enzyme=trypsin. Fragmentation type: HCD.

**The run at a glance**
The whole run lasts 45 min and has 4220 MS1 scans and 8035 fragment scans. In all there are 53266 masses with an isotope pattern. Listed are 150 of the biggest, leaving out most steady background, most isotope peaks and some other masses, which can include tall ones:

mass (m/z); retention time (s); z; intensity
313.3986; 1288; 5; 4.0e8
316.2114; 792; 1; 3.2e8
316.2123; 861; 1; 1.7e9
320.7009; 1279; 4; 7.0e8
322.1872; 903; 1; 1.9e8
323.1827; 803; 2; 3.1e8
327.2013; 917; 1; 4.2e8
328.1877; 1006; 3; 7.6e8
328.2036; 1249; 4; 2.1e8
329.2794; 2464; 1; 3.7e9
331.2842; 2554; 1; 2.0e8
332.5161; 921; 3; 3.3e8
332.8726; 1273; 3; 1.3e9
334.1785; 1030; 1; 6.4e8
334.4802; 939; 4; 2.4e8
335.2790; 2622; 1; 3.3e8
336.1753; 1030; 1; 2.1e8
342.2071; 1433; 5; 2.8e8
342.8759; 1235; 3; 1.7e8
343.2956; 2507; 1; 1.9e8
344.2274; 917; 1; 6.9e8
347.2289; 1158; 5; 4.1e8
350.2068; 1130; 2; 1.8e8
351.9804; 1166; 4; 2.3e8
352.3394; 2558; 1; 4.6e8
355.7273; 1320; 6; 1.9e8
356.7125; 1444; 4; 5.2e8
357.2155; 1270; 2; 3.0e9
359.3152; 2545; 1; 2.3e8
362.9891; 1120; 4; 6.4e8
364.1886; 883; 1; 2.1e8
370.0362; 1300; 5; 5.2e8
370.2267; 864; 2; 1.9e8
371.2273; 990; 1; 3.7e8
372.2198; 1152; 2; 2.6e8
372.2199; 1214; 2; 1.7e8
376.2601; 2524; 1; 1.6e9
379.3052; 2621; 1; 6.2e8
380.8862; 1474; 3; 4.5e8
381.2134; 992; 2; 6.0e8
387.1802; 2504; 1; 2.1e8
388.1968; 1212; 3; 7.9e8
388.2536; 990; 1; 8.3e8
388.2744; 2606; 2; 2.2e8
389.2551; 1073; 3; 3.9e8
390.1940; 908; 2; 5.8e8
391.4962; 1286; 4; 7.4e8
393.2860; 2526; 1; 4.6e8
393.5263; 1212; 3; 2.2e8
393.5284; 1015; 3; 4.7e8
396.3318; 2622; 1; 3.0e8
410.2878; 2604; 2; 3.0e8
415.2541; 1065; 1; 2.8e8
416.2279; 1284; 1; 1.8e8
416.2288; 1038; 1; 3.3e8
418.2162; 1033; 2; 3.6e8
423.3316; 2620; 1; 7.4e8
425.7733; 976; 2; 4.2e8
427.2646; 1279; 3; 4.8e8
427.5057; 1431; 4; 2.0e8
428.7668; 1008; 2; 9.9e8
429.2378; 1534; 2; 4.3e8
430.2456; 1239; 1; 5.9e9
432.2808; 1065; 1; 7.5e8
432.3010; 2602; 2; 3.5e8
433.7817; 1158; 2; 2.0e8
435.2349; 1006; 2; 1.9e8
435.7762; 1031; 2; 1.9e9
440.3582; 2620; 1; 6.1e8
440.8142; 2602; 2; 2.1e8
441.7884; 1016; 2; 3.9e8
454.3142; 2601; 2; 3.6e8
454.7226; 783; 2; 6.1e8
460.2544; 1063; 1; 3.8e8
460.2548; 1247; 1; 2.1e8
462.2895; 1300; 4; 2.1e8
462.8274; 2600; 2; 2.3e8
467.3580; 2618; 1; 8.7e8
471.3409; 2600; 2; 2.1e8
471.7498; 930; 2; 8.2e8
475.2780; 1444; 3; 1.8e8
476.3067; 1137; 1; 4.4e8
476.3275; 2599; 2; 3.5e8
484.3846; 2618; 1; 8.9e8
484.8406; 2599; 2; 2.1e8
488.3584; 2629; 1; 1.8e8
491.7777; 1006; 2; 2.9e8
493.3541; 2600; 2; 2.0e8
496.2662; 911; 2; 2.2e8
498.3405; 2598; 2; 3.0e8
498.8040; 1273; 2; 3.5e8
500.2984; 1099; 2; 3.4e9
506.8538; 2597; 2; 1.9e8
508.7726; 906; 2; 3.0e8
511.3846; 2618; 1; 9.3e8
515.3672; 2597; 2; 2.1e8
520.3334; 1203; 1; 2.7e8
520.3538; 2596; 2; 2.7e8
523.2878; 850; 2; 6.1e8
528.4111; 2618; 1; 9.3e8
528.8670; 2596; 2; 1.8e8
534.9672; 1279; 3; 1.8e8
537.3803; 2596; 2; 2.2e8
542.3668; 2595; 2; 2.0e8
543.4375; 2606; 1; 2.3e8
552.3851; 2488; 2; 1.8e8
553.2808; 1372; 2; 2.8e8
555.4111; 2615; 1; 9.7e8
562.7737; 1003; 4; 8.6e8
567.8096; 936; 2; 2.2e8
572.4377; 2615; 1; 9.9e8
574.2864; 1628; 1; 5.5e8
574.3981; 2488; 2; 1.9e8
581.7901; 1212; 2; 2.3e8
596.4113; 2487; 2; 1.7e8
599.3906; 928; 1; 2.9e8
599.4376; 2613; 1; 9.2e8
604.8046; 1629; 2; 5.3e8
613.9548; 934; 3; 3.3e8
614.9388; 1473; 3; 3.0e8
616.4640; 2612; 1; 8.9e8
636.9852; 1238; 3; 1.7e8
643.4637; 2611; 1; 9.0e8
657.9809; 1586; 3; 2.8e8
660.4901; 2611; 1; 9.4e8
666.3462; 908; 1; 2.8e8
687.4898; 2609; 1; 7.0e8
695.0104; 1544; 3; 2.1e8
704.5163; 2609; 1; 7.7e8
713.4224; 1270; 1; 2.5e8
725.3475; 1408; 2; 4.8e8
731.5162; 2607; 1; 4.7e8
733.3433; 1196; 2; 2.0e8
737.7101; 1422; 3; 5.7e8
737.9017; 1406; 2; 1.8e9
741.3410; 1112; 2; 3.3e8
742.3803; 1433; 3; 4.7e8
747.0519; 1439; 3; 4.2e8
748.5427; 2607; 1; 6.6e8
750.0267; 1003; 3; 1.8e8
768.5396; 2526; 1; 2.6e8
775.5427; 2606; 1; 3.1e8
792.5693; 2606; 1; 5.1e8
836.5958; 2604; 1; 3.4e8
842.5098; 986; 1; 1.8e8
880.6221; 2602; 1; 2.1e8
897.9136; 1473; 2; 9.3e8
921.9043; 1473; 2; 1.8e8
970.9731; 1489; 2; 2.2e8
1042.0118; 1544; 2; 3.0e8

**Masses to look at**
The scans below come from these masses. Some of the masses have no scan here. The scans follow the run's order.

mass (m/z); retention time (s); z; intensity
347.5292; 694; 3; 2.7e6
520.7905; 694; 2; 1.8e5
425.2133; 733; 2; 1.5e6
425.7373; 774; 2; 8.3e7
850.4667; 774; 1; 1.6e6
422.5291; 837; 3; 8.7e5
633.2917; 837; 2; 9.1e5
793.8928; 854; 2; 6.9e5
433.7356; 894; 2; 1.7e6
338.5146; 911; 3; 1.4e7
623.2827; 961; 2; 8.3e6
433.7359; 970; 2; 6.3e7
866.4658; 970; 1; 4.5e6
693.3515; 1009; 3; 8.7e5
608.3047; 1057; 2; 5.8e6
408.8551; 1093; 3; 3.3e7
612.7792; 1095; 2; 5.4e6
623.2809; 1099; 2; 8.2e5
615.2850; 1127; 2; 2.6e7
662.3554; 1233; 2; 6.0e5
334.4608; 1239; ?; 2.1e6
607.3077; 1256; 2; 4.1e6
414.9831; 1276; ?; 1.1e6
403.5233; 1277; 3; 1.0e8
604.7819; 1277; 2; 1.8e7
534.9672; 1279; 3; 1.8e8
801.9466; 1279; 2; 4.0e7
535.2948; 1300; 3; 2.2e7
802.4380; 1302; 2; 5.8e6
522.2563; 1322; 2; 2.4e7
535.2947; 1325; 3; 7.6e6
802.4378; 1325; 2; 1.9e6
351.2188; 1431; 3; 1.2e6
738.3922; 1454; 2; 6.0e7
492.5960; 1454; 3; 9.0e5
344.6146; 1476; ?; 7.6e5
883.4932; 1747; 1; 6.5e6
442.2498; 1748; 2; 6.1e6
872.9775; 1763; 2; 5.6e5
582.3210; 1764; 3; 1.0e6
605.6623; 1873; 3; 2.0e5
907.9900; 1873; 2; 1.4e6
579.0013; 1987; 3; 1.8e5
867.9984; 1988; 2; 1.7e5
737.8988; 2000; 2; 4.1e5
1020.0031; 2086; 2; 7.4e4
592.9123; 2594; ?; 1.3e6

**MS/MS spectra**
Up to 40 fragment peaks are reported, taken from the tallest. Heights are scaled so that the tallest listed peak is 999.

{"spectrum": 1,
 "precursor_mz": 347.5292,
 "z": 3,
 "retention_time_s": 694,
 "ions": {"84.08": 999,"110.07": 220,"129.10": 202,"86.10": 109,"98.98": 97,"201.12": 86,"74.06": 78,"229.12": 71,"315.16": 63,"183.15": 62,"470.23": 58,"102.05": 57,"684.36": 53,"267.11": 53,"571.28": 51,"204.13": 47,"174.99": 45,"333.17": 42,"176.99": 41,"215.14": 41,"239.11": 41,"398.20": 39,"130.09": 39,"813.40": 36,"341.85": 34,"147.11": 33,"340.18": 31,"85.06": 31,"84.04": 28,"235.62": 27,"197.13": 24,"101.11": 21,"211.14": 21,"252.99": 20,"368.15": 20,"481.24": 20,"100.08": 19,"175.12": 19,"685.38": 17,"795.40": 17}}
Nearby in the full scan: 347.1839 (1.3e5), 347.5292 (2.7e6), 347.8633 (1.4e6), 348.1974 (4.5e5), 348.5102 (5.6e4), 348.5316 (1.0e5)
Best candidate: KVELTHEGK, firm
Peaks accounted for: 84.08 (Imm-K-17); 110.07 (Imm-H); 129.10 (y1-18); 86.10 (Imm-L/I); 74.06 (y1^2); 315.16 (y3-18); 470.23 (y4); 102.05 (Imm-E); 684.36 (y6); 571.28 (y5); 204.13 (y2); 333.17 (y3); 398.20 (y7-18^2); 130.09 (y1-17); 813.40 (y7); 341.85 (p-17^3); 147.11 (y1); 340.18 (b3-17); 84.04 (Imm-E-18); 235.62 (y4^2); 101.11 (a1); 211.14 (b2-17); 368.15 (int(THE)); 481.24 (int(ELTH)); 795.40 (y7-18)

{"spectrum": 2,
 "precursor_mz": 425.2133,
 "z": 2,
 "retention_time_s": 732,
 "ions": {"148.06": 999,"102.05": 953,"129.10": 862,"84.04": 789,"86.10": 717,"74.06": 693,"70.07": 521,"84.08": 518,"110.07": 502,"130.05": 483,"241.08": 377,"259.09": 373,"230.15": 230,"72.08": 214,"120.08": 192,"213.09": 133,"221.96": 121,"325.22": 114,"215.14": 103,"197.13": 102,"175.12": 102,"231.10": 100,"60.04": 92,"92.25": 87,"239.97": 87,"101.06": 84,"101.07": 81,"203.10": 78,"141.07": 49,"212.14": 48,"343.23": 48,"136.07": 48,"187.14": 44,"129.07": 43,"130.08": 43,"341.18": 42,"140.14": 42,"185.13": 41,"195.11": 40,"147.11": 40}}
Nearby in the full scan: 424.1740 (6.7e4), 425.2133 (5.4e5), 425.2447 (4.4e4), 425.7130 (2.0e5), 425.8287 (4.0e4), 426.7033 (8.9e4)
Best candidate: TKLTEEE, fair
Peaks accounted for: 148.06 (y1); 102.05 (Imm-E); 84.04 (Imm-E-18); 86.10 (Imm-L/I); 74.06 (a1); 84.08 (Imm-K-17); 130.05 (y1-18); 259.09 (y2-18); 230.15 (b2); 325.22 (b3-18); 212.14 (b2-18); 343.23 (b3)

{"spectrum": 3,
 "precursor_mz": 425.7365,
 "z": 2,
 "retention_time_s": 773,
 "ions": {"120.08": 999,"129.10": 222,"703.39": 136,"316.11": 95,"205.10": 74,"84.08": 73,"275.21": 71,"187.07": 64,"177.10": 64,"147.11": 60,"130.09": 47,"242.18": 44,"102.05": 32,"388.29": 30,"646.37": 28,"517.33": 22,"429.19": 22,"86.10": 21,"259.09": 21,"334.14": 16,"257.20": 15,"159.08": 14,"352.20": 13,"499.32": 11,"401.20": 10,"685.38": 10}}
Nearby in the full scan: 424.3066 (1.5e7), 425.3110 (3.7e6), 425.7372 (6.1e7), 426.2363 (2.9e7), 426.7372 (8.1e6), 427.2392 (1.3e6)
Best candidate: FGEELKK, firm
Peaks accounted for: 120.08 (Imm-F); 129.10 (y1-18); 703.39 (y6); 316.11 (int(GEE)); 205.10 (b2); 84.08 (Imm-K-17); 275.21 (y2); 187.07 (int(GE)); 177.10 (a2); 147.11 (y1); 130.09 (y1-17); 242.18 (int(LK)); 102.05 (Imm-E); 388.29 (y3); 646.37 (y5); 517.33 (y4); 429.19 (int(GEEL)); 86.10 (Imm-L/I); 259.09 (int(EE)); 334.14 (b3); 257.20 (y2-18); 159.08 (int(GE-28)); 352.20 (y6^2); 499.32 (y4-18); 685.38 (y6-18)

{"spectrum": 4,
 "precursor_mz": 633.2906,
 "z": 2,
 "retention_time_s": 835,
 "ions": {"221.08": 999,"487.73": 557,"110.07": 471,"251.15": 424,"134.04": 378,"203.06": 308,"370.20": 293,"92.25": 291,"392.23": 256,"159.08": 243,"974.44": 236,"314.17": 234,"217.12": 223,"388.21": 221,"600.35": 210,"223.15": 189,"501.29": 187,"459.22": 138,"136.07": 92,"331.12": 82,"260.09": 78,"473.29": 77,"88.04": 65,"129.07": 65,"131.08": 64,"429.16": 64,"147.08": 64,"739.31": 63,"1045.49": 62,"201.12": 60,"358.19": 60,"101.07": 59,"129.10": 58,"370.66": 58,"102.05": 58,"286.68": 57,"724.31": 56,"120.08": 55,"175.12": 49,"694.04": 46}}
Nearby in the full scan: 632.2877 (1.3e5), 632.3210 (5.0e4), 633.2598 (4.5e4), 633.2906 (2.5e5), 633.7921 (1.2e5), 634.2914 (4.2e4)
Best candidate: HLHIVDSDGASD, firm
Peaks accounted for: 221.08 (y2); 487.73 (b9^2); 110.07 (Imm-H); 251.15 (b2); 134.04 (y1); 203.06 (y2-18); 370.20 (b3-18); 159.08 (int(AS)); 388.21 (b3); 600.35 (b5); 223.15 (a2); 501.29 (b4); 459.22 (b8^2); 331.12 (y4-18); 260.09 (int(SDG)); 473.29 (a4); 88.04 (Imm-D); 129.07 (int(GA)); 131.08 (int(AS-28)); 1045.49 (b10); 358.19 (b6^2); 101.07 (int(GA-28))

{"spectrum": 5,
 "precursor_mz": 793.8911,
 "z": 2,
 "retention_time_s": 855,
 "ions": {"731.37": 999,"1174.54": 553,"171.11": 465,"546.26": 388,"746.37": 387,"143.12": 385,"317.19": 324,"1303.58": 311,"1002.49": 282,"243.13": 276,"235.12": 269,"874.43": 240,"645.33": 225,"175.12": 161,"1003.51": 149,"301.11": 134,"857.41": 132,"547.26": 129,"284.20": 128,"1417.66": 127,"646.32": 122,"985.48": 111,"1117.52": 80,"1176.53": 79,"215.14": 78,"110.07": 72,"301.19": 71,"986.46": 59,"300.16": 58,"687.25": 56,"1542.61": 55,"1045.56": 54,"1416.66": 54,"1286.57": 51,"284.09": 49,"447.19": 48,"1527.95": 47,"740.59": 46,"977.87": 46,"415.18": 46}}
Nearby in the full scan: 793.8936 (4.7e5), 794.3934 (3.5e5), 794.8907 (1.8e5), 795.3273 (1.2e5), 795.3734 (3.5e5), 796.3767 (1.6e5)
Best candidate: AVIEGDQQTVNDAAR, firm
Peaks accounted for: 1174.54 (y11); 171.11 (b2); 546.26 (y5); 746.37 (y7); 143.12 (a2); 317.19 (y3); 1303.58 (y12); 1002.49 (y9); 243.13 (int(IE)); 874.43 (y8); 645.33 (y6); 175.12 (y1); 301.11 (int(GDQ)); 857.41 (y8-17); 284.20 (b3); 1117.52 (y10); 215.14 (int(IE-28)); 1416.66 (y13); 415.18 (int(IEGD))

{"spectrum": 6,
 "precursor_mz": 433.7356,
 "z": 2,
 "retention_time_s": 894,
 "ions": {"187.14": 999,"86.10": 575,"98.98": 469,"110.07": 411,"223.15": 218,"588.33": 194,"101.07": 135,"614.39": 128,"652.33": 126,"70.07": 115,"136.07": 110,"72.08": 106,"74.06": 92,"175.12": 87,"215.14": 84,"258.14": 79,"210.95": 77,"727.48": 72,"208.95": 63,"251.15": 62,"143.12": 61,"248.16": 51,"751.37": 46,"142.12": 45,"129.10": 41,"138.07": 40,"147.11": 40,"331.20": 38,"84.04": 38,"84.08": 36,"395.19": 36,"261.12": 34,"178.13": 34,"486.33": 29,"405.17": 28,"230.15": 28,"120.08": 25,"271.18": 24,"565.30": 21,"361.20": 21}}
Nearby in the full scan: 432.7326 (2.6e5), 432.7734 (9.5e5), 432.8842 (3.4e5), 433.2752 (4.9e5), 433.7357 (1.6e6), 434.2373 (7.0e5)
Best candidate: TISGLM[Oxidation]TK, fair
Peaks accounted for: 187.14 (a2); 86.10 (Imm-L/I); 588.33 (y6-64); 652.33 (y6); 74.06 (a1); 215.14 (b2); 258.14 (int(ISG)); 248.16 (y2); 129.10 (y1-18); 147.11 (y1); 331.20 (y3-64); 84.08 (Imm-K-17); 395.19 (y3); 405.17 (int(SGLM[Oxidation])); 230.15 (y2-18); 565.30 (y5)

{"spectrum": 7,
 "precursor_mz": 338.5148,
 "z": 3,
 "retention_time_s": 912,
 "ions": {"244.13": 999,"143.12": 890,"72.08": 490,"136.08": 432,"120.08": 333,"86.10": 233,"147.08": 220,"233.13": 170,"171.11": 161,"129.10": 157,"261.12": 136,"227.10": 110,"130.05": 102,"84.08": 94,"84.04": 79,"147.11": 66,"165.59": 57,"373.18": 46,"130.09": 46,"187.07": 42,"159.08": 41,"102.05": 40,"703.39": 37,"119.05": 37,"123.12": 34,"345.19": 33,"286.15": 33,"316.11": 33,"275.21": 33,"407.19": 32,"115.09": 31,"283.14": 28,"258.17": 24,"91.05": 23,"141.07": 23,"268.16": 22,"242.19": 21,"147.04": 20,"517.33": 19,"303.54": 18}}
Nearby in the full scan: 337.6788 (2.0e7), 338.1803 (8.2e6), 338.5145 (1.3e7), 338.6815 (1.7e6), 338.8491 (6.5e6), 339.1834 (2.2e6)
Relative to scan 3, the neutral mass is about 163.06 Da heavier. Shared peaks include scan 3's y1, y2, y4 and y6.
Best candidate: YFGEELKK, fair
Peaks accounted for: 136.08 (Imm-Y); 120.08 (Imm-F); 86.10 (Imm-L/I); 129.10 (y1-18); 84.08 (Imm-K-17); 84.04 (Imm-E-18); 147.11 (y1); 130.09 (y1-17); 102.05 (Imm-E); 703.39 (y6); 316.11 (int(GEE)); 275.21 (y2); 283.14 (a2); 517.33 (y4)

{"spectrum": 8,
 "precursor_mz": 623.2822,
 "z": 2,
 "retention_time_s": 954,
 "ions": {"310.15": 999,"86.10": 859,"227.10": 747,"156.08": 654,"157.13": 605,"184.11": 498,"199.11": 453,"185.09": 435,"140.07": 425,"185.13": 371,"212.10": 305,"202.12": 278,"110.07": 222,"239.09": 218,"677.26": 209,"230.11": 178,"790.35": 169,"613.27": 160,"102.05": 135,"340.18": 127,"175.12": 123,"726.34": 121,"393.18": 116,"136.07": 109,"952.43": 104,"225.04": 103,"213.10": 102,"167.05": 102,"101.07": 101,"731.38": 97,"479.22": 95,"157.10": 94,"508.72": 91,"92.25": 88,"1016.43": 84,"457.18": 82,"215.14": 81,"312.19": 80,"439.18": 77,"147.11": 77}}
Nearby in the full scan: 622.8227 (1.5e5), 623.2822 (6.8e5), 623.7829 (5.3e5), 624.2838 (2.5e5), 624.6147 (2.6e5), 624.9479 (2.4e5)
Best candidate: QTPEIGYM[Oxidation]PGH, firm
Peaks accounted for: 310.15 (y3); 86.10 (Imm-L/I); 227.10 (int(PE)); 156.08 (y1); 199.11 (int(TP)); 212.10 (b2-18); 202.12 (a2); 110.07 (Imm-H); 677.26 (y6); 230.11 (b2); 790.35 (y7); 613.27 (y6-64); 102.05 (Imm-E); 340.18 (int(PEI)); 393.18 (y4-64); 136.07 (Imm-Y); 213.10 (y2); 101.07 (a1); 508.72 (y9^2); 1016.43 (b9-17); 457.18 (y4); 439.18 (b4-17)

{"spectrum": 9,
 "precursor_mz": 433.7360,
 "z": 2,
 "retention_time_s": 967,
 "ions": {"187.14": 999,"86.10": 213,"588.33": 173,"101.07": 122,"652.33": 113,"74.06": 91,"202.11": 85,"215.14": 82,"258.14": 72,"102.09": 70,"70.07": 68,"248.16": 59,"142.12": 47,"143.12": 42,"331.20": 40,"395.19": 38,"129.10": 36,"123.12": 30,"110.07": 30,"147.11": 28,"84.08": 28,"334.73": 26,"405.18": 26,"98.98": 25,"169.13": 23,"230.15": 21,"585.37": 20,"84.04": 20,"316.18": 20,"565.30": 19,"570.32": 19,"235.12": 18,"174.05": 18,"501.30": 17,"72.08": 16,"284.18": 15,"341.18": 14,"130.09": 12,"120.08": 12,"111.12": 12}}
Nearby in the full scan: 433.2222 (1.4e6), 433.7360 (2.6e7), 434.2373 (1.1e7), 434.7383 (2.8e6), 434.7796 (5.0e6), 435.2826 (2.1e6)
Best candidate: TISGLM[Oxidation]TK, firm
Peaks accounted for: 187.14 (a2); 86.10 (Imm-L/I); 588.33 (y6-64); 652.33 (y6); 74.06 (a1); 215.14 (b2); 258.14 (int(ISG)); 248.16 (y2); 331.20 (y3-64); 395.19 (y3); 129.10 (y1-18); 147.11 (y1); 84.08 (Imm-K-17); 405.18 (int(SGLM[Oxidation])); 230.15 (y2-18); 565.30 (y5); 501.30 (y5-64); 341.18 (b4-18); 130.09 (y1-17)

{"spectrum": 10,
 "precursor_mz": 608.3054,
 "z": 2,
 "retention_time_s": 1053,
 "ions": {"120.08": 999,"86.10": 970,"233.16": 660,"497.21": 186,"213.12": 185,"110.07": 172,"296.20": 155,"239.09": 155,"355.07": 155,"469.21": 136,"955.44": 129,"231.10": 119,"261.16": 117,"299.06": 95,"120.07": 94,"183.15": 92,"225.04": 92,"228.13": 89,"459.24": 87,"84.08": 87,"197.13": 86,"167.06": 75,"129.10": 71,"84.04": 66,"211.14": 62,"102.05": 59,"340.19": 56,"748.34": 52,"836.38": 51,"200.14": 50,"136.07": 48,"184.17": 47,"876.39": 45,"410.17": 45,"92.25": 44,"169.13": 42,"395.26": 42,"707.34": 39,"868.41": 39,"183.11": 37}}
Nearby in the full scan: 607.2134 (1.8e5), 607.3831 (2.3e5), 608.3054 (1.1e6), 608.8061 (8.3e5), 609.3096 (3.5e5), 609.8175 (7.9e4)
Best candidate: LFSTGNHPIET, tentative
Peaks accounted for: 120.08 (Imm-F); 86.10 (Imm-L/I); 233.16 (a2); 110.07 (Imm-H); 955.44 (y9); 231.10 (y2-18); 261.16 (b2); 120.07 (y1); 183.15 (int(PI-28)); 459.24 (y4); 84.04 (Imm-E-18); 211.14 (int(PI)); 102.05 (y1-18); 340.19 (int(PIE)); 410.17 (int(TGNH)); 868.41 (y8)

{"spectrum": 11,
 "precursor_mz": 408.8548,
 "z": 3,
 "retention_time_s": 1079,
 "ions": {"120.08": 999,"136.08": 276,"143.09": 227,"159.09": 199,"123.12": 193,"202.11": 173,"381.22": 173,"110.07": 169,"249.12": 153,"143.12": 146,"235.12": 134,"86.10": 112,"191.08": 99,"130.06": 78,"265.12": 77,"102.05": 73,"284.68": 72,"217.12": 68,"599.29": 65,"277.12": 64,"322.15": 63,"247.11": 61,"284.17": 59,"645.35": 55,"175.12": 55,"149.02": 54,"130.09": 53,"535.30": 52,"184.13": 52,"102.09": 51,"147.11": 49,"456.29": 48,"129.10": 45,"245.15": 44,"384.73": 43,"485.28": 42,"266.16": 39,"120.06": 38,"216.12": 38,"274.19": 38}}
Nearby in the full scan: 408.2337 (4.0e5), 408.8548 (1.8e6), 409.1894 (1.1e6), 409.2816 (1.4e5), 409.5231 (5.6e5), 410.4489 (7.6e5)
Best candidate: FEYWAM[Oxidation]PHK, firm
Peaks accounted for: 120.08 (Imm-F); 136.08 (Imm-Y); 159.09 (Imm-W); 381.22 (y3); 110.07 (Imm-H); 249.12 (a2); 235.12 (int(PH)); 102.05 (Imm-E); 599.29 (y5); 277.12 (b2); 284.17 (y2); 130.09 (y1-17); 535.30 (y5-64); 147.11 (y1); 129.10 (y1-18); 266.16 (y2-18)

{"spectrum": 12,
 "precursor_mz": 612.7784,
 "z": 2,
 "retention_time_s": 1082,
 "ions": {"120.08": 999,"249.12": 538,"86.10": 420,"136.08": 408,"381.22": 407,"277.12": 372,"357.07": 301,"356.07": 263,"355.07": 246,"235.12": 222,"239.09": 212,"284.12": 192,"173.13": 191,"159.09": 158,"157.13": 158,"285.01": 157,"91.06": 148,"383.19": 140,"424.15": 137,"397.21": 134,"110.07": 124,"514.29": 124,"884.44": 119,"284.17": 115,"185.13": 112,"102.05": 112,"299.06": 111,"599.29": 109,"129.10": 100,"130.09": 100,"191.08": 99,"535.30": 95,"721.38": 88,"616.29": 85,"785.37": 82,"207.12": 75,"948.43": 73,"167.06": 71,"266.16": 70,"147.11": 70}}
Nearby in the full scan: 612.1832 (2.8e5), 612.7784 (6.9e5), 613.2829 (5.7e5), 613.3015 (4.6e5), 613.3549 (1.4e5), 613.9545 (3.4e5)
The same neutral mass as scan 11, at another charge and at about the same time. Recurring here: scan 11's b2, y1, y2, y3 and y5.
Best candidate: FEYWAM[Oxidation]PHK, firm
Peaks accounted for: 120.08 (Imm-F); 249.12 (a2); 136.08 (Imm-Y); 381.22 (y3); 277.12 (b2); 235.12 (int(PH)); 159.09 (Imm-W); 110.07 (Imm-H); 284.17 (y2); 102.05 (Imm-E); 599.29 (y5); 129.10 (y1-18); 130.09 (y1-17); 535.30 (y5-64); 721.38 (y6-64); 785.37 (y6); 207.12 (int(PH-28)); 948.43 (y7); 266.16 (y2-18); 147.11 (y1)

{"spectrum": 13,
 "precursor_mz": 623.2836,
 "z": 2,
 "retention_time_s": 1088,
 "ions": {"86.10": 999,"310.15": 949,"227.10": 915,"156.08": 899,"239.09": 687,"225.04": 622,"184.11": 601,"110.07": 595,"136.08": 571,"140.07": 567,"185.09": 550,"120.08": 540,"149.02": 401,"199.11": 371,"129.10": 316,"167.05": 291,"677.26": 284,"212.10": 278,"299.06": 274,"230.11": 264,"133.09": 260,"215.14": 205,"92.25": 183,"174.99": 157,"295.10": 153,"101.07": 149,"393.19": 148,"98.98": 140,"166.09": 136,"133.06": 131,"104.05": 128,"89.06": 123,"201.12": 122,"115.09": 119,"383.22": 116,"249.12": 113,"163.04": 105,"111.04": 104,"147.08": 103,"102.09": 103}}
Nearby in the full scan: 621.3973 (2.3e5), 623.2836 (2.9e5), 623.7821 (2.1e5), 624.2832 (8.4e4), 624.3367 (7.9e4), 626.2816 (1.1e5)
Best candidate: unidentified

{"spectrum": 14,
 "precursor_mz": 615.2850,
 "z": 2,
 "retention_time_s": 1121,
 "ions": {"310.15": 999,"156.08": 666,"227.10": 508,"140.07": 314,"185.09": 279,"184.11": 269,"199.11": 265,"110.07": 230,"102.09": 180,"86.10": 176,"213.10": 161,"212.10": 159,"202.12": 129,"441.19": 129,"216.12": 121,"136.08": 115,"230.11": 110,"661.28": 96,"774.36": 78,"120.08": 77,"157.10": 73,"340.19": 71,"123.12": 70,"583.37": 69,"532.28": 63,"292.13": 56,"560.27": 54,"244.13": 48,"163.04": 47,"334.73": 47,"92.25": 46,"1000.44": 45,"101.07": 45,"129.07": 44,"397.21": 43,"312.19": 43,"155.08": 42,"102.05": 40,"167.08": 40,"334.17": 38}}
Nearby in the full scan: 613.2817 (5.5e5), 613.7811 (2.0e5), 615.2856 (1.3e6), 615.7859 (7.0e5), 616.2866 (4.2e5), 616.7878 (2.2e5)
Relative to scan 8, this peptide measures about 15.99 Da lighter. Recurring here: scan 8's b2, y1, y2 and y3. Shifted by that mass: that scan's y4 to 441.19, y6 to 661.28, y7 to 774.36.
Best candidate: QTPEIGYMPGH, firm
Peaks accounted for: 310.15 (y3); 156.08 (y1); 227.10 (int(PE)); 199.11 (int(TP)); 110.07 (Imm-H); 86.10 (Imm-L/I); 213.10 (y2); 212.10 (b2-18); 202.12 (a2); 441.19 (y4); 136.08 (Imm-Y); 230.11 (b2); 661.28 (y6); 774.36 (y7); 340.19 (int(PEI)); 560.27 (int(PEIGY)); 1000.44 (b9-17); 101.07 (a1); 397.21 (int(PEIG)); 155.08 (int(PG)); 102.05 (Imm-E); 334.17 (int(IGY))

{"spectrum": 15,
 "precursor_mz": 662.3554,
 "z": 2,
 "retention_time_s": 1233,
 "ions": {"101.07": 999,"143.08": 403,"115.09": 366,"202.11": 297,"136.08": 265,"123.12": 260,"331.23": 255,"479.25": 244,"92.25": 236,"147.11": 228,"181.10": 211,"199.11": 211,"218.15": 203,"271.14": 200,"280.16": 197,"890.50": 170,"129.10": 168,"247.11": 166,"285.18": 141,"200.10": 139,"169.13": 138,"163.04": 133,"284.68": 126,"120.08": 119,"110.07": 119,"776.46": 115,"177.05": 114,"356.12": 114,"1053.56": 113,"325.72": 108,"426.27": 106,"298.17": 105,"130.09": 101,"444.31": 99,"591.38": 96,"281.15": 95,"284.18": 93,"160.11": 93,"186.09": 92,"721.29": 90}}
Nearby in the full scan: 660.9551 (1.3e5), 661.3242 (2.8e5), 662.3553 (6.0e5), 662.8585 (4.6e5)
Best candidate: AAQYNGQFILAK, firm
Peaks accounted for: 101.07 (Imm-Q); 143.08 (b2); 115.09 (a2); 136.08 (Imm-Y); 331.23 (y3); 147.11 (y1); 218.15 (y2); 271.14 (b3); 890.50 (y8); 129.10 (y1-18); 120.08 (Imm-F); 776.46 (y7); 1053.56 (y9); 130.09 (y1-17); 444.31 (y4); 591.38 (y5)

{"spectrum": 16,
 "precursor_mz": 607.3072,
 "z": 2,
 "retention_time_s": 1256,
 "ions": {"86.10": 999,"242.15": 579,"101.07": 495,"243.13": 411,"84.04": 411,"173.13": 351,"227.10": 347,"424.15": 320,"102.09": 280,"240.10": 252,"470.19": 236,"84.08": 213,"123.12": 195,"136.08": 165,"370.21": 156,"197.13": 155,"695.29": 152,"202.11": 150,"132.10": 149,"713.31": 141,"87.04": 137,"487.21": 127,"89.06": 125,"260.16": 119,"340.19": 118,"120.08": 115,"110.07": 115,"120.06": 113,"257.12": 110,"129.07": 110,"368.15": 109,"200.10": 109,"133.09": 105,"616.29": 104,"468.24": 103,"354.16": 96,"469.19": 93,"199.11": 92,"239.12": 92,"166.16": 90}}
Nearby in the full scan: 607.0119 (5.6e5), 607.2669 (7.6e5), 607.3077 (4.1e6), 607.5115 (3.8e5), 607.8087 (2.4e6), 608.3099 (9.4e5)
Best candidate: QAADTPEIQQL, firm
Peaks accounted for: 86.10 (Imm-L/I); 242.15 (y2-18); 101.07 (a1); 243.13 (y2-17); 84.04 (Imm-E-18); 470.19 (b5-17); 370.21 (y3-18); 695.29 (b7-18); 132.10 (y1); 713.31 (b7); 487.21 (b5); 260.16 (y2); 340.19 (int(PEI)); 368.15 (b4-18); 200.10 (b2); 468.24 (int(PEIQ))

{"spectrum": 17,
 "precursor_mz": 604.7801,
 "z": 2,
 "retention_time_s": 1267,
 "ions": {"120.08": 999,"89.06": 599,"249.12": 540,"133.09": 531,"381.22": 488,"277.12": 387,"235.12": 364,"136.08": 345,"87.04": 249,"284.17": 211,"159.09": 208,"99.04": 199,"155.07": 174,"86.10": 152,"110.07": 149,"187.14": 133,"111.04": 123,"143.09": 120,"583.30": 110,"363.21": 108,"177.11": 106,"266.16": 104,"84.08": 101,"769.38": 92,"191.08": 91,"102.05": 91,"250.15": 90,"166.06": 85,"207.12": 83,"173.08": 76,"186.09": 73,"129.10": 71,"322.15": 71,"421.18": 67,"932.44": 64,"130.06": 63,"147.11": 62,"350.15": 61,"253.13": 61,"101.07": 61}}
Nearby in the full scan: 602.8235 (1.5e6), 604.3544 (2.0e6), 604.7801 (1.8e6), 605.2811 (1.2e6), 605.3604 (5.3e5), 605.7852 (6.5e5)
Compared with scan 12, the neutral mass is about 16.00 Da lighter. Shared peaks include scan 12's b2, y1, y2 and y3. Shifted by that mass: scan 12's y5 to 583.30, y6 to 769.38, y7 to 932.44.
Best candidate: FEYWAMPHK, firm
Peaks accounted for: 120.08 (Imm-F); 249.12 (a2); 381.22 (y3); 277.12 (b2); 235.12 (int(PH)); 136.08 (Imm-Y); 284.17 (y2); 159.09 (Imm-W); 110.07 (Imm-H); 583.30 (y5); 363.21 (y3-18); 266.16 (y2-18); 84.08 (Imm-K-17); 769.38 (y6); 102.05 (Imm-E); 207.12 (int(PH-28)); 129.10 (y1-18); 322.15 (int(YW-28)); 421.18 (int(YWA)); 932.44 (y7); 147.11 (y1); 350.15 (int(YW))

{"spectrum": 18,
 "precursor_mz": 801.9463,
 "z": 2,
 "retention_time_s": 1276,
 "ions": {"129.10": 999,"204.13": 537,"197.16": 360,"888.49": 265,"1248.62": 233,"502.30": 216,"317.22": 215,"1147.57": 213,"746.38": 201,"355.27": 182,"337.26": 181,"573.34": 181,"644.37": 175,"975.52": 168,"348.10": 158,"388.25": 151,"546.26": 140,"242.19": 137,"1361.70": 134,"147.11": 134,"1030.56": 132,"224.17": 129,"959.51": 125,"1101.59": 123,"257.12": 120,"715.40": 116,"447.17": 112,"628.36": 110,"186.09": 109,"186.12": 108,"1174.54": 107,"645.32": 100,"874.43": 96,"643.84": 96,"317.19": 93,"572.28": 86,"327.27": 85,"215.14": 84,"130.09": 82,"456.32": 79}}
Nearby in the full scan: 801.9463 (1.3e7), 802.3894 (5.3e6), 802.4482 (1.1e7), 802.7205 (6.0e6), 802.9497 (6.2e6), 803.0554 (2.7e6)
Best candidate: KLLTGDSPFAANALGK, firm
Peaks accounted for: 129.10 (y1-18); 204.13 (y2); 888.49 (y9); 1248.62 (y13); 502.30 (y5); 317.22 (y3); 1147.57 (y12); 355.27 (b3); 337.26 (b3-18); 573.34 (y6); 644.37 (y7); 975.52 (y10); 388.25 (y4); 242.19 (b2); 1361.70 (y14); 147.11 (y1); 1030.56 (b10); 224.17 (b2-18); 959.51 (b9); 1101.59 (b11); 257.12 (int(AAN)); 715.40 (b7); 628.36 (b6); 186.09 (int(AN)); 186.12 (y2-18); 643.84 (b13^2); 572.28 (int(PFAANA)); 327.27 (a3); 215.14 (int(LT)); 130.09 (y1-17); 456.32 (b4)

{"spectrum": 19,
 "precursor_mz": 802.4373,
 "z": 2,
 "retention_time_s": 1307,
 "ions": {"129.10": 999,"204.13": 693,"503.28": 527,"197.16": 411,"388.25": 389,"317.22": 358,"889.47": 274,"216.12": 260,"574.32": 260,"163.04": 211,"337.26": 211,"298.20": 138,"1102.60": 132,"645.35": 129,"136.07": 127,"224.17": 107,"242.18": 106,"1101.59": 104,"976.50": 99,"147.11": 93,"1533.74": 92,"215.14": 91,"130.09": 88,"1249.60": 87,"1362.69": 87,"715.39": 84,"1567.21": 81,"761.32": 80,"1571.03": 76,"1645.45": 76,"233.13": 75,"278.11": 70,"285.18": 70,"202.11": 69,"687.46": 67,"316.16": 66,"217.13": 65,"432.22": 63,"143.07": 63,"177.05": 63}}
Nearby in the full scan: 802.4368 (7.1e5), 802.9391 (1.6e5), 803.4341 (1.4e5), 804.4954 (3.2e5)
Against scan 18, this peptide measures about 0.98 Da heavier. Shared peaks include scan 18's b2, b7, b11, y1, y2, y3 and y4. Shifted by that mass: that scan's y5 to 503.28, y6 to 574.32, y7 to 645.35, y9 to 889.47, y10 to 976.50.
Best candidate: KLLTGDSPFAAN[Deamidated]ALGK, firm
Peaks accounted for: 129.10 (y1-18); 204.13 (y2); 503.28 (y5); 388.25 (y4); 317.22 (y3); 889.47 (y9); 574.32 (y6); 337.26 (b3-18); 1102.60 (b11 isotope); 645.35 (y7); 224.17 (b2-18); 242.18 (b2); 1101.59 (b11); 976.50 (y10); 147.11 (y1); 215.14 (int(LT)); 130.09 (y1-17); 1249.60 (y13); 1362.69 (y14); 715.39 (b7); 316.16 (int(PFA))

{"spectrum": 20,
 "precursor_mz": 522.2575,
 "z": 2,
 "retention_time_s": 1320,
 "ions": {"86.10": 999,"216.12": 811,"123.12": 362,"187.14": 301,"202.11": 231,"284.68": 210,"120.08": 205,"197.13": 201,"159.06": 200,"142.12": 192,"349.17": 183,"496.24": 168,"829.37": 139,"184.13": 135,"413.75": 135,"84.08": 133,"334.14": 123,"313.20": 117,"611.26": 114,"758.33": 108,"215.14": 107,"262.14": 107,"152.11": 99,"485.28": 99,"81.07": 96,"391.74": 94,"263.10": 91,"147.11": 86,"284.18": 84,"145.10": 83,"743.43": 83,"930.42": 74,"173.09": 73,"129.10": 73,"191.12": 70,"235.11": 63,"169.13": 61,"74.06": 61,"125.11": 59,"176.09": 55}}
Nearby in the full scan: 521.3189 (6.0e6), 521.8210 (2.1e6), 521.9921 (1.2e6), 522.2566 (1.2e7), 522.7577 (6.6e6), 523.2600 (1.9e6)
Best candidate: LTAFDFSDK, firm
Peaks accounted for: 86.10 (Imm-L/I); 187.14 (a2); 120.08 (Imm-F); 197.13 (b2-18); 349.17 (y3); 496.24 (y4); 829.37 (y7); 84.08 (Imm-K-17); 334.14 (int(AFD)); 611.26 (y5); 758.33 (y6); 215.14 (b2); 262.14 (y2); 263.10 (int(FD)); 147.11 (y1); 145.10 (int(TA-28)); 930.42 (y8); 173.09 (int(TA)); 129.10 (y1-18); 235.11 (int(FS)); 74.06 (Imm-T)

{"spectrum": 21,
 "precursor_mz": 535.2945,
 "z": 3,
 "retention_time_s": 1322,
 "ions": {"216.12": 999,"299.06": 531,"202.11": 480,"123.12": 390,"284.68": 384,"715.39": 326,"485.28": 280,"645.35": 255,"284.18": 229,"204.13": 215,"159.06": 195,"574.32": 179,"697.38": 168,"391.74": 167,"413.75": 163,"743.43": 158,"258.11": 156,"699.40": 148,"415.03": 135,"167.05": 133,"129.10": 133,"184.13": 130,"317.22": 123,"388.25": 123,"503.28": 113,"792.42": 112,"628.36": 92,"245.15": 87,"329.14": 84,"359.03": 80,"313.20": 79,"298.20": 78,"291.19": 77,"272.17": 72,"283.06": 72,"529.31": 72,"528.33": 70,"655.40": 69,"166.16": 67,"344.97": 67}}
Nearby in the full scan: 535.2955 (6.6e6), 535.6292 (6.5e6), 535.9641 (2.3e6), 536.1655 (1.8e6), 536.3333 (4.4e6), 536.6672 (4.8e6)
The same neutral mass as scan 19, in a different charge state and at about the same time. Recurring here: that scan's b7, y2, y3, y4, y5, y6 and y7.
Best candidate: KLLTGDSPFAAN[Deamidated]ALGK, firm
Peaks accounted for: 715.39 (b7); 645.35 (y7); 204.13 (y2); 574.32 (y6); 697.38 (b7-18); 258.11 (int(AAN[Deamidated])); 129.10 (y1-18); 317.22 (y3); 388.25 (y4); 503.28 (y5); 792.42 (y8); 628.36 (b6); 329.14 (int(AAN[Deamidated]A))

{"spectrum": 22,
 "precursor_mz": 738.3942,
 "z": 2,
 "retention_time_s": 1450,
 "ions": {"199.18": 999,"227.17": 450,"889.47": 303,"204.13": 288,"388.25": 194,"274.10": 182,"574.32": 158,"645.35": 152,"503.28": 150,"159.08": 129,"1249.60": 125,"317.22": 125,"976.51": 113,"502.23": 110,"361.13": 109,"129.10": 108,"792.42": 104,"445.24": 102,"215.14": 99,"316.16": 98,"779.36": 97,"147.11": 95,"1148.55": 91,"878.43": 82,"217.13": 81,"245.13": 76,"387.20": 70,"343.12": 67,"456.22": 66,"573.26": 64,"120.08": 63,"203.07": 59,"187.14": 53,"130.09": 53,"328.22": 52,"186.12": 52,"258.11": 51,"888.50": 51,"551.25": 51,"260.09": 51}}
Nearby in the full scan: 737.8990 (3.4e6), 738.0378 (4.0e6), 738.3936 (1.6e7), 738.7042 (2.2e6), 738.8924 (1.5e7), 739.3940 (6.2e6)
Compared with scan 19, the neutral mass is about 128.09 Da lighter. Recurring here: that scan's y3, y4, y5, y6, y7, y9, y10 and y13.
Best candidate: LLTGDSPFAAN[Deamidated]ALGK, firm
Peaks accounted for: 199.18 (a2); 227.17 (b2); 889.47 (y9); 204.13 (y2); 388.25 (y4); 274.10 (int(TGD)); 574.32 (y6); 645.35 (y7); 503.28 (y5); 159.08 (int(TG)); 1249.60 (y13); 317.22 (y3); 976.51 (y10); 502.23 (int(PFAAN[Deamidated])); 361.13 (int(TGDS)); 129.10 (y1-18); 792.42 (y8); 445.24 (y9^2); 215.14 (int(LT)); 316.16 (int(PFA)); 147.11 (y1); 1148.55 (y12); 217.13 (int(PF-28)); 245.13 (int(PF)); 387.20 (int(PFAA)); 120.08 (Imm-F); 203.07 (int(DS)); 187.14 (int(LT-28)); 130.09 (y1-17); 328.22 (b3); 186.12 (y2-18); 258.11 (int(AAN[Deamidated])); 260.09 (int(GDS))

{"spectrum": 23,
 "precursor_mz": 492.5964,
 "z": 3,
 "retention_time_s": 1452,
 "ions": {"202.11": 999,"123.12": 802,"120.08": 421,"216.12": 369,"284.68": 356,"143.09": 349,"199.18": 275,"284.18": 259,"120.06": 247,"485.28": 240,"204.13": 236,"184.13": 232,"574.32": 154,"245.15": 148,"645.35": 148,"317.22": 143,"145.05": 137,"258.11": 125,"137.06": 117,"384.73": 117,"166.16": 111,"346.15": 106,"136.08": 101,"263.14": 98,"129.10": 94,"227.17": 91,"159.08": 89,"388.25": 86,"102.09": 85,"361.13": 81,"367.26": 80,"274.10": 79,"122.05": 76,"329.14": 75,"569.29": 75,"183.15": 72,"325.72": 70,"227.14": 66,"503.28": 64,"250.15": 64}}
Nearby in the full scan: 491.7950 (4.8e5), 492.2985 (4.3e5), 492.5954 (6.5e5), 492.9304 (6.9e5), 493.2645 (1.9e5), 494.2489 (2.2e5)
Same neutral mass as scan 22, at another charge and at about the same time. The peaks in common include that scan's b2, y2, y3, y4, y5, y6 and y7.
Best candidate: LLTGDSPFAAN[Deamidated]ALGK, firm
Peaks accounted for: 120.08 (Imm-F); 199.18 (a2); 204.13 (y2); 574.32 (y6); 645.35 (y7); 317.22 (y3); 258.11 (int(AAN[Deamidated])); 129.10 (y1-18); 227.17 (b2); 388.25 (y4); 361.13 (int(TGDS)); 274.10 (int(TGD)); 329.14 (int(AAN[Deamidated]A)); 569.29 (b6-18); 503.28 (y5)

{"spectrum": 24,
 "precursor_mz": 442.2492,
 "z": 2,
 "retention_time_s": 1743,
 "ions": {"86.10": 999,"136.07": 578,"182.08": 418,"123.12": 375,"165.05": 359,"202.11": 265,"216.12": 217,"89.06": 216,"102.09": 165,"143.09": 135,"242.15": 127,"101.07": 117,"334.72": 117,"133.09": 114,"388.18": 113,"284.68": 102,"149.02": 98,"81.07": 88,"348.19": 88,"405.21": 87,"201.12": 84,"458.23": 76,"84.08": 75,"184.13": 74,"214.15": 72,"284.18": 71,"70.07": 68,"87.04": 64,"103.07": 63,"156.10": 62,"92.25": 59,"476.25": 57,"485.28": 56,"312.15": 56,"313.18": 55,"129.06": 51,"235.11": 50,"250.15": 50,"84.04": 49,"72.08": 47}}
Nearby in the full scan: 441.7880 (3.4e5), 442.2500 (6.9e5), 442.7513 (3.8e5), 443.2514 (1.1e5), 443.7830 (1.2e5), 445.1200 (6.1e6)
Best candidate: QLYALLY, good
Peaks accounted for: 86.10 (Imm-L/I); 136.07 (Imm-Y); 182.08 (y1); 242.15 (b2); 101.07 (a1); 388.18 (b3-17); 348.19 (int(LYA)); 405.21 (b3); 458.23 (b4-18); 214.15 (a2); 476.25 (b4); 235.11 (int(YA)); 84.04 (Imm-Q-17)

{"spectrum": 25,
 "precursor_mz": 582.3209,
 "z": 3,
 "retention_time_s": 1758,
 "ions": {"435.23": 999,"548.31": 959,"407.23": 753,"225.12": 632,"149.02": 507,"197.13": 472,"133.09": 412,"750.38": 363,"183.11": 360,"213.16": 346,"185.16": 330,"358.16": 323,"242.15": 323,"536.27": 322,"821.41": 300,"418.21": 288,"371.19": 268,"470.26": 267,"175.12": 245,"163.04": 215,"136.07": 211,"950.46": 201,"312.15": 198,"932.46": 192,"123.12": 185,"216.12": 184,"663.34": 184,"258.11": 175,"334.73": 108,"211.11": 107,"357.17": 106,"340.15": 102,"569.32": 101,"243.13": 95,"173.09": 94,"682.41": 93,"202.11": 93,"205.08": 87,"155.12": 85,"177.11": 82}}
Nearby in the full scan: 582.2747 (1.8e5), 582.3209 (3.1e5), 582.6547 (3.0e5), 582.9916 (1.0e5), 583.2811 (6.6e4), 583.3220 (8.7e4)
Best candidate: IVIQEVLEASDIPYR, firm
Peaks accounted for: 435.23 (y3); 548.31 (y4); 225.12 (int(LE-18)); 750.38 (y6); 213.16 (b2); 185.16 (a2); 242.15 (int(IQ)); 821.41 (y7); 418.21 (y3-17); 371.19 (int(IQE)); 470.26 (int(VIQE)); 175.12 (y1); 136.07 (Imm-Y); 950.46 (y8); 932.46 (y8-18); 663.34 (y5); 258.11 (int(QE)); 357.17 (int(QEV)); 243.13 (int(LE)); 682.41 (b6)

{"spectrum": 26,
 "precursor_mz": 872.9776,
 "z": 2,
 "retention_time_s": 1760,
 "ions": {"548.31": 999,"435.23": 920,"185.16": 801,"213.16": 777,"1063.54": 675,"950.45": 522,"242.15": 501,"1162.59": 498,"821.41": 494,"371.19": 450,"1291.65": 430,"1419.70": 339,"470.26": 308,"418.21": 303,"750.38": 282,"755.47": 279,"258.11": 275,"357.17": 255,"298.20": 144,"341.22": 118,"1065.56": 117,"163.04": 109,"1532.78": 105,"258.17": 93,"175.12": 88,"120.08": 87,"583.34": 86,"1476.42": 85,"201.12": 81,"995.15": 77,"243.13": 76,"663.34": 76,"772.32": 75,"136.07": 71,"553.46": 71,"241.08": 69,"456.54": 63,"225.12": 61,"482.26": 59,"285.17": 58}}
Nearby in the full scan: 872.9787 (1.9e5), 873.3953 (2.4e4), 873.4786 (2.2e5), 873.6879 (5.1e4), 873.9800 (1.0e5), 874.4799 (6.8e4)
Same neutral mass as scan 25, in a different charge state and at about the same time. Shared peaks include scan 25's b2, y1, y3, y4, y5, y6, y7 and y8.
Best candidate: IVIQEVLEASDIPYR, firm
Peaks accounted for: 548.31 (y4); 435.23 (y3); 185.16 (a2); 213.16 (b2); 1063.54 (y9); 950.45 (y8); 242.15 (int(IQ)); 1162.59 (y10); 821.41 (y7); 371.19 (int(IQE)); 1291.65 (y11); 1419.70 (y12); 470.26 (int(VIQE)); 418.21 (y3-17); 750.38 (y6); 258.11 (int(QE)); 357.17 (int(QEV)); 341.22 (int(VIQ)); 1065.56 (b10-17); 1532.78 (y13); 175.12 (y1); 583.34 (b5); 243.13 (int(LE)); 663.34 (y5); 136.07 (Imm-Y); 225.12 (int(LE-18))

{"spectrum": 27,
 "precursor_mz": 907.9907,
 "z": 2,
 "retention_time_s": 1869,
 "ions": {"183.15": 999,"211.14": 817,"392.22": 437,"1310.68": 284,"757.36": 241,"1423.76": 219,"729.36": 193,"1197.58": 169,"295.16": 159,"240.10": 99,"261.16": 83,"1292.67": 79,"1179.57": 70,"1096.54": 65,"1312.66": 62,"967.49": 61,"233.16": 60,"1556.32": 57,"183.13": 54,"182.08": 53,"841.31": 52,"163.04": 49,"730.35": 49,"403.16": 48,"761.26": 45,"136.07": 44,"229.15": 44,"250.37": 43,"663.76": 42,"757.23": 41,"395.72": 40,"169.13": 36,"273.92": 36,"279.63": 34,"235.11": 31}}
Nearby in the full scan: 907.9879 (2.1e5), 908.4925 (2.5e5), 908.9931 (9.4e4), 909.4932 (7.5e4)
Best candidate: LFSTGNHPIETLLPLY, firm
Peaks accounted for: 183.15 (int(PI-28)); 211.14 (int(PI)); 392.22 (y3); 1310.68 (b12); 757.36 (b7); 1423.76 (b13); 729.36 (a7); 1197.58 (b11); 295.16 (y2); 261.16 (b2); 1292.67 (b12-18); 1179.57 (b11-18); 1096.54 (b10); 967.49 (b9); 233.16 (a2); 182.08 (y1); 136.07 (Imm-Y)

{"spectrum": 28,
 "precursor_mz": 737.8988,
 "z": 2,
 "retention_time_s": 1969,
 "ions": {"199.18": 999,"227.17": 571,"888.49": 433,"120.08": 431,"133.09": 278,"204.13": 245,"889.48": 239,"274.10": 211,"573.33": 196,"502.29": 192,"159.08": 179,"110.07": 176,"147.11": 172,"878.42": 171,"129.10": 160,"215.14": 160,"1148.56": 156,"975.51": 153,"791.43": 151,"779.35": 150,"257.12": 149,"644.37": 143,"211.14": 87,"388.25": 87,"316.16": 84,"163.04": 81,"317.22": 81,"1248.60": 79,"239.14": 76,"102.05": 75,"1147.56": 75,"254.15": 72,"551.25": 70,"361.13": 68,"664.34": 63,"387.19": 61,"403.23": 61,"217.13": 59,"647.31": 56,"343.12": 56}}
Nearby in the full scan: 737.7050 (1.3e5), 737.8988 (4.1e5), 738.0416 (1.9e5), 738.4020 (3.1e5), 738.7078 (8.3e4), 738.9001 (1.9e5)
Relative to scan 23, this peptide measures about 0.98 Da lighter. Shared peaks include scan 23's b2, y2, y3 and y4. Moved by the same mass: scan 23's y5 to 502.29, y6 to 573.33, y7 to 644.37.
Best candidate: LLTGDSPFAANALGK, firm
Peaks accounted for: 199.18 (a2); 227.17 (b2); 888.49 (y9); 120.08 (Imm-F); 204.13 (y2); 274.10 (int(TGD)); 573.33 (y6); 502.29 (y5); 159.08 (int(TG)); 147.11 (y1); 129.10 (y1-18); 215.14 (int(LT)); 975.51 (y10); 791.43 (y8); 257.12 (int(AAN)); 644.37 (y7); 388.25 (y4); 316.16 (int(PFA)); 317.22 (y3); 1248.60 (y13); 1147.56 (y12); 361.13 (int(TGDS))

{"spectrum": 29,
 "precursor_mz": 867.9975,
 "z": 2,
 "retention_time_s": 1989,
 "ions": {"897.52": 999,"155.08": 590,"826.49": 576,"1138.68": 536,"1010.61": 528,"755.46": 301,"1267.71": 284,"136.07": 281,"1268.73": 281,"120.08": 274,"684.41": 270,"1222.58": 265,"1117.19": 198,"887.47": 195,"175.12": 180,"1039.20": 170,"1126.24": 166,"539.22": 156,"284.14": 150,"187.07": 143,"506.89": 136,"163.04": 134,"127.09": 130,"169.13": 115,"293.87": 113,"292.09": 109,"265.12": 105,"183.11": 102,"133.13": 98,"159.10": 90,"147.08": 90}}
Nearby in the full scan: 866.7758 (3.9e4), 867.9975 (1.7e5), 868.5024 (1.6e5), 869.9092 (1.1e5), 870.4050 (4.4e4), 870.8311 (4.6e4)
Best candidate: GPVTLEQLAAAPWILR, firm
Peaks accounted for: 897.52 (y8); 155.08 (b2); 826.49 (y7); 1138.68 (y10); 1010.61 (y9); 755.46 (y6); 1267.71 (y11); 684.41 (y5); 175.12 (y1); 284.14 (int(PW)); 127.09 (a2)

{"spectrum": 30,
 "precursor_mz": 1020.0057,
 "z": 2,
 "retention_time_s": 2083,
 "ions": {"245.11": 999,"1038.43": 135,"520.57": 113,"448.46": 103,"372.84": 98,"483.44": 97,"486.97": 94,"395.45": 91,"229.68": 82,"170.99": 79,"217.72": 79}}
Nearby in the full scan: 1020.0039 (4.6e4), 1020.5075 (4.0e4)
Best candidate: AMQEEFYLELKEGLLEP, tentative
Peaks accounted for: 245.11 (y2)

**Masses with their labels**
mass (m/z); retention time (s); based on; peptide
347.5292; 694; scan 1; KVELTHEGK
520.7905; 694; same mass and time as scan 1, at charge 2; KVELTHEGK
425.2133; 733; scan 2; TKLTEEE (uncertain)
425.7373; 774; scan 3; FGEELKK
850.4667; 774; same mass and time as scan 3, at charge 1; FGEELKK
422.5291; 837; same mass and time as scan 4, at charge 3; HLHIVDSDGASD
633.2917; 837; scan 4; HLHIVDSDGASD
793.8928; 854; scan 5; AVIEGDQQTVNDAAR
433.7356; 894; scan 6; TISGLM[Oxidation]TK (uncertain)
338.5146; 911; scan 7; YFGEELKK (uncertain)
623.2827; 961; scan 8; QTPEIGYM[Oxidation]PGH
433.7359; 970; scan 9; TISGLM[Oxidation]TK
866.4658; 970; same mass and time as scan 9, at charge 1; TISGLM[Oxidation]TK
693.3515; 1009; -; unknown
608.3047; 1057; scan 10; LFSTGNHPIET (only a guess)
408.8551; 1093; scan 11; FEYWAM[Oxidation]PHK
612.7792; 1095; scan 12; FEYWAM[Oxidation]PHK
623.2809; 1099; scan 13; unknown
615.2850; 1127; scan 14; QTPEIGYMPGH
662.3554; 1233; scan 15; AAQYNGQFILAK
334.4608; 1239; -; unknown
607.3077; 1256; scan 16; QAADTPEIQQL
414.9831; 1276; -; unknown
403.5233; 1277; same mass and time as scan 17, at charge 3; FEYWAMPHK
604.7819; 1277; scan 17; FEYWAMPHK
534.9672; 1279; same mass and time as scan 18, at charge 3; KLLTGDSPFAANALGK
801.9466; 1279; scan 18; KLLTGDSPFAANALGK
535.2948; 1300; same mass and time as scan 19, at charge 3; KLLTGDSPFAAN[Deamidated]ALGK
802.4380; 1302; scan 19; KLLTGDSPFAAN[Deamidated]ALGK
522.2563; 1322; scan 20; LTAFDFSDK
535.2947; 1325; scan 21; KLLTGDSPFAAN[Deamidated]ALGK
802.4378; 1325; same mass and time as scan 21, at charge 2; KLLTGDSPFAAN[Deamidated]ALGK
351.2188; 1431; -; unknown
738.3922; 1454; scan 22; LLTGDSPFAAN[Deamidated]ALGK
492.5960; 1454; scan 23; LLTGDSPFAAN[Deamidated]ALGK
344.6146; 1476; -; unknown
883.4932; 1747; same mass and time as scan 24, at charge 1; QLYALLY
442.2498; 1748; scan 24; QLYALLY
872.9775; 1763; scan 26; IVIQEVLEASDIPYR
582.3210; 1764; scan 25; IVIQEVLEASDIPYR
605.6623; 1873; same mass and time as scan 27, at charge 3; LFSTGNHPIETLLPLY
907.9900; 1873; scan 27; LFSTGNHPIETLLPLY
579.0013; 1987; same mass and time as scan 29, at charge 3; GPVTLEQLAAAPWILR
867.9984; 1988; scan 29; GPVTLEQLAAAPWILR
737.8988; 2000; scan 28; LLTGDSPFAANALGK
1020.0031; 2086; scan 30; AMQEEFYLELKEGLLEP (uncertain)
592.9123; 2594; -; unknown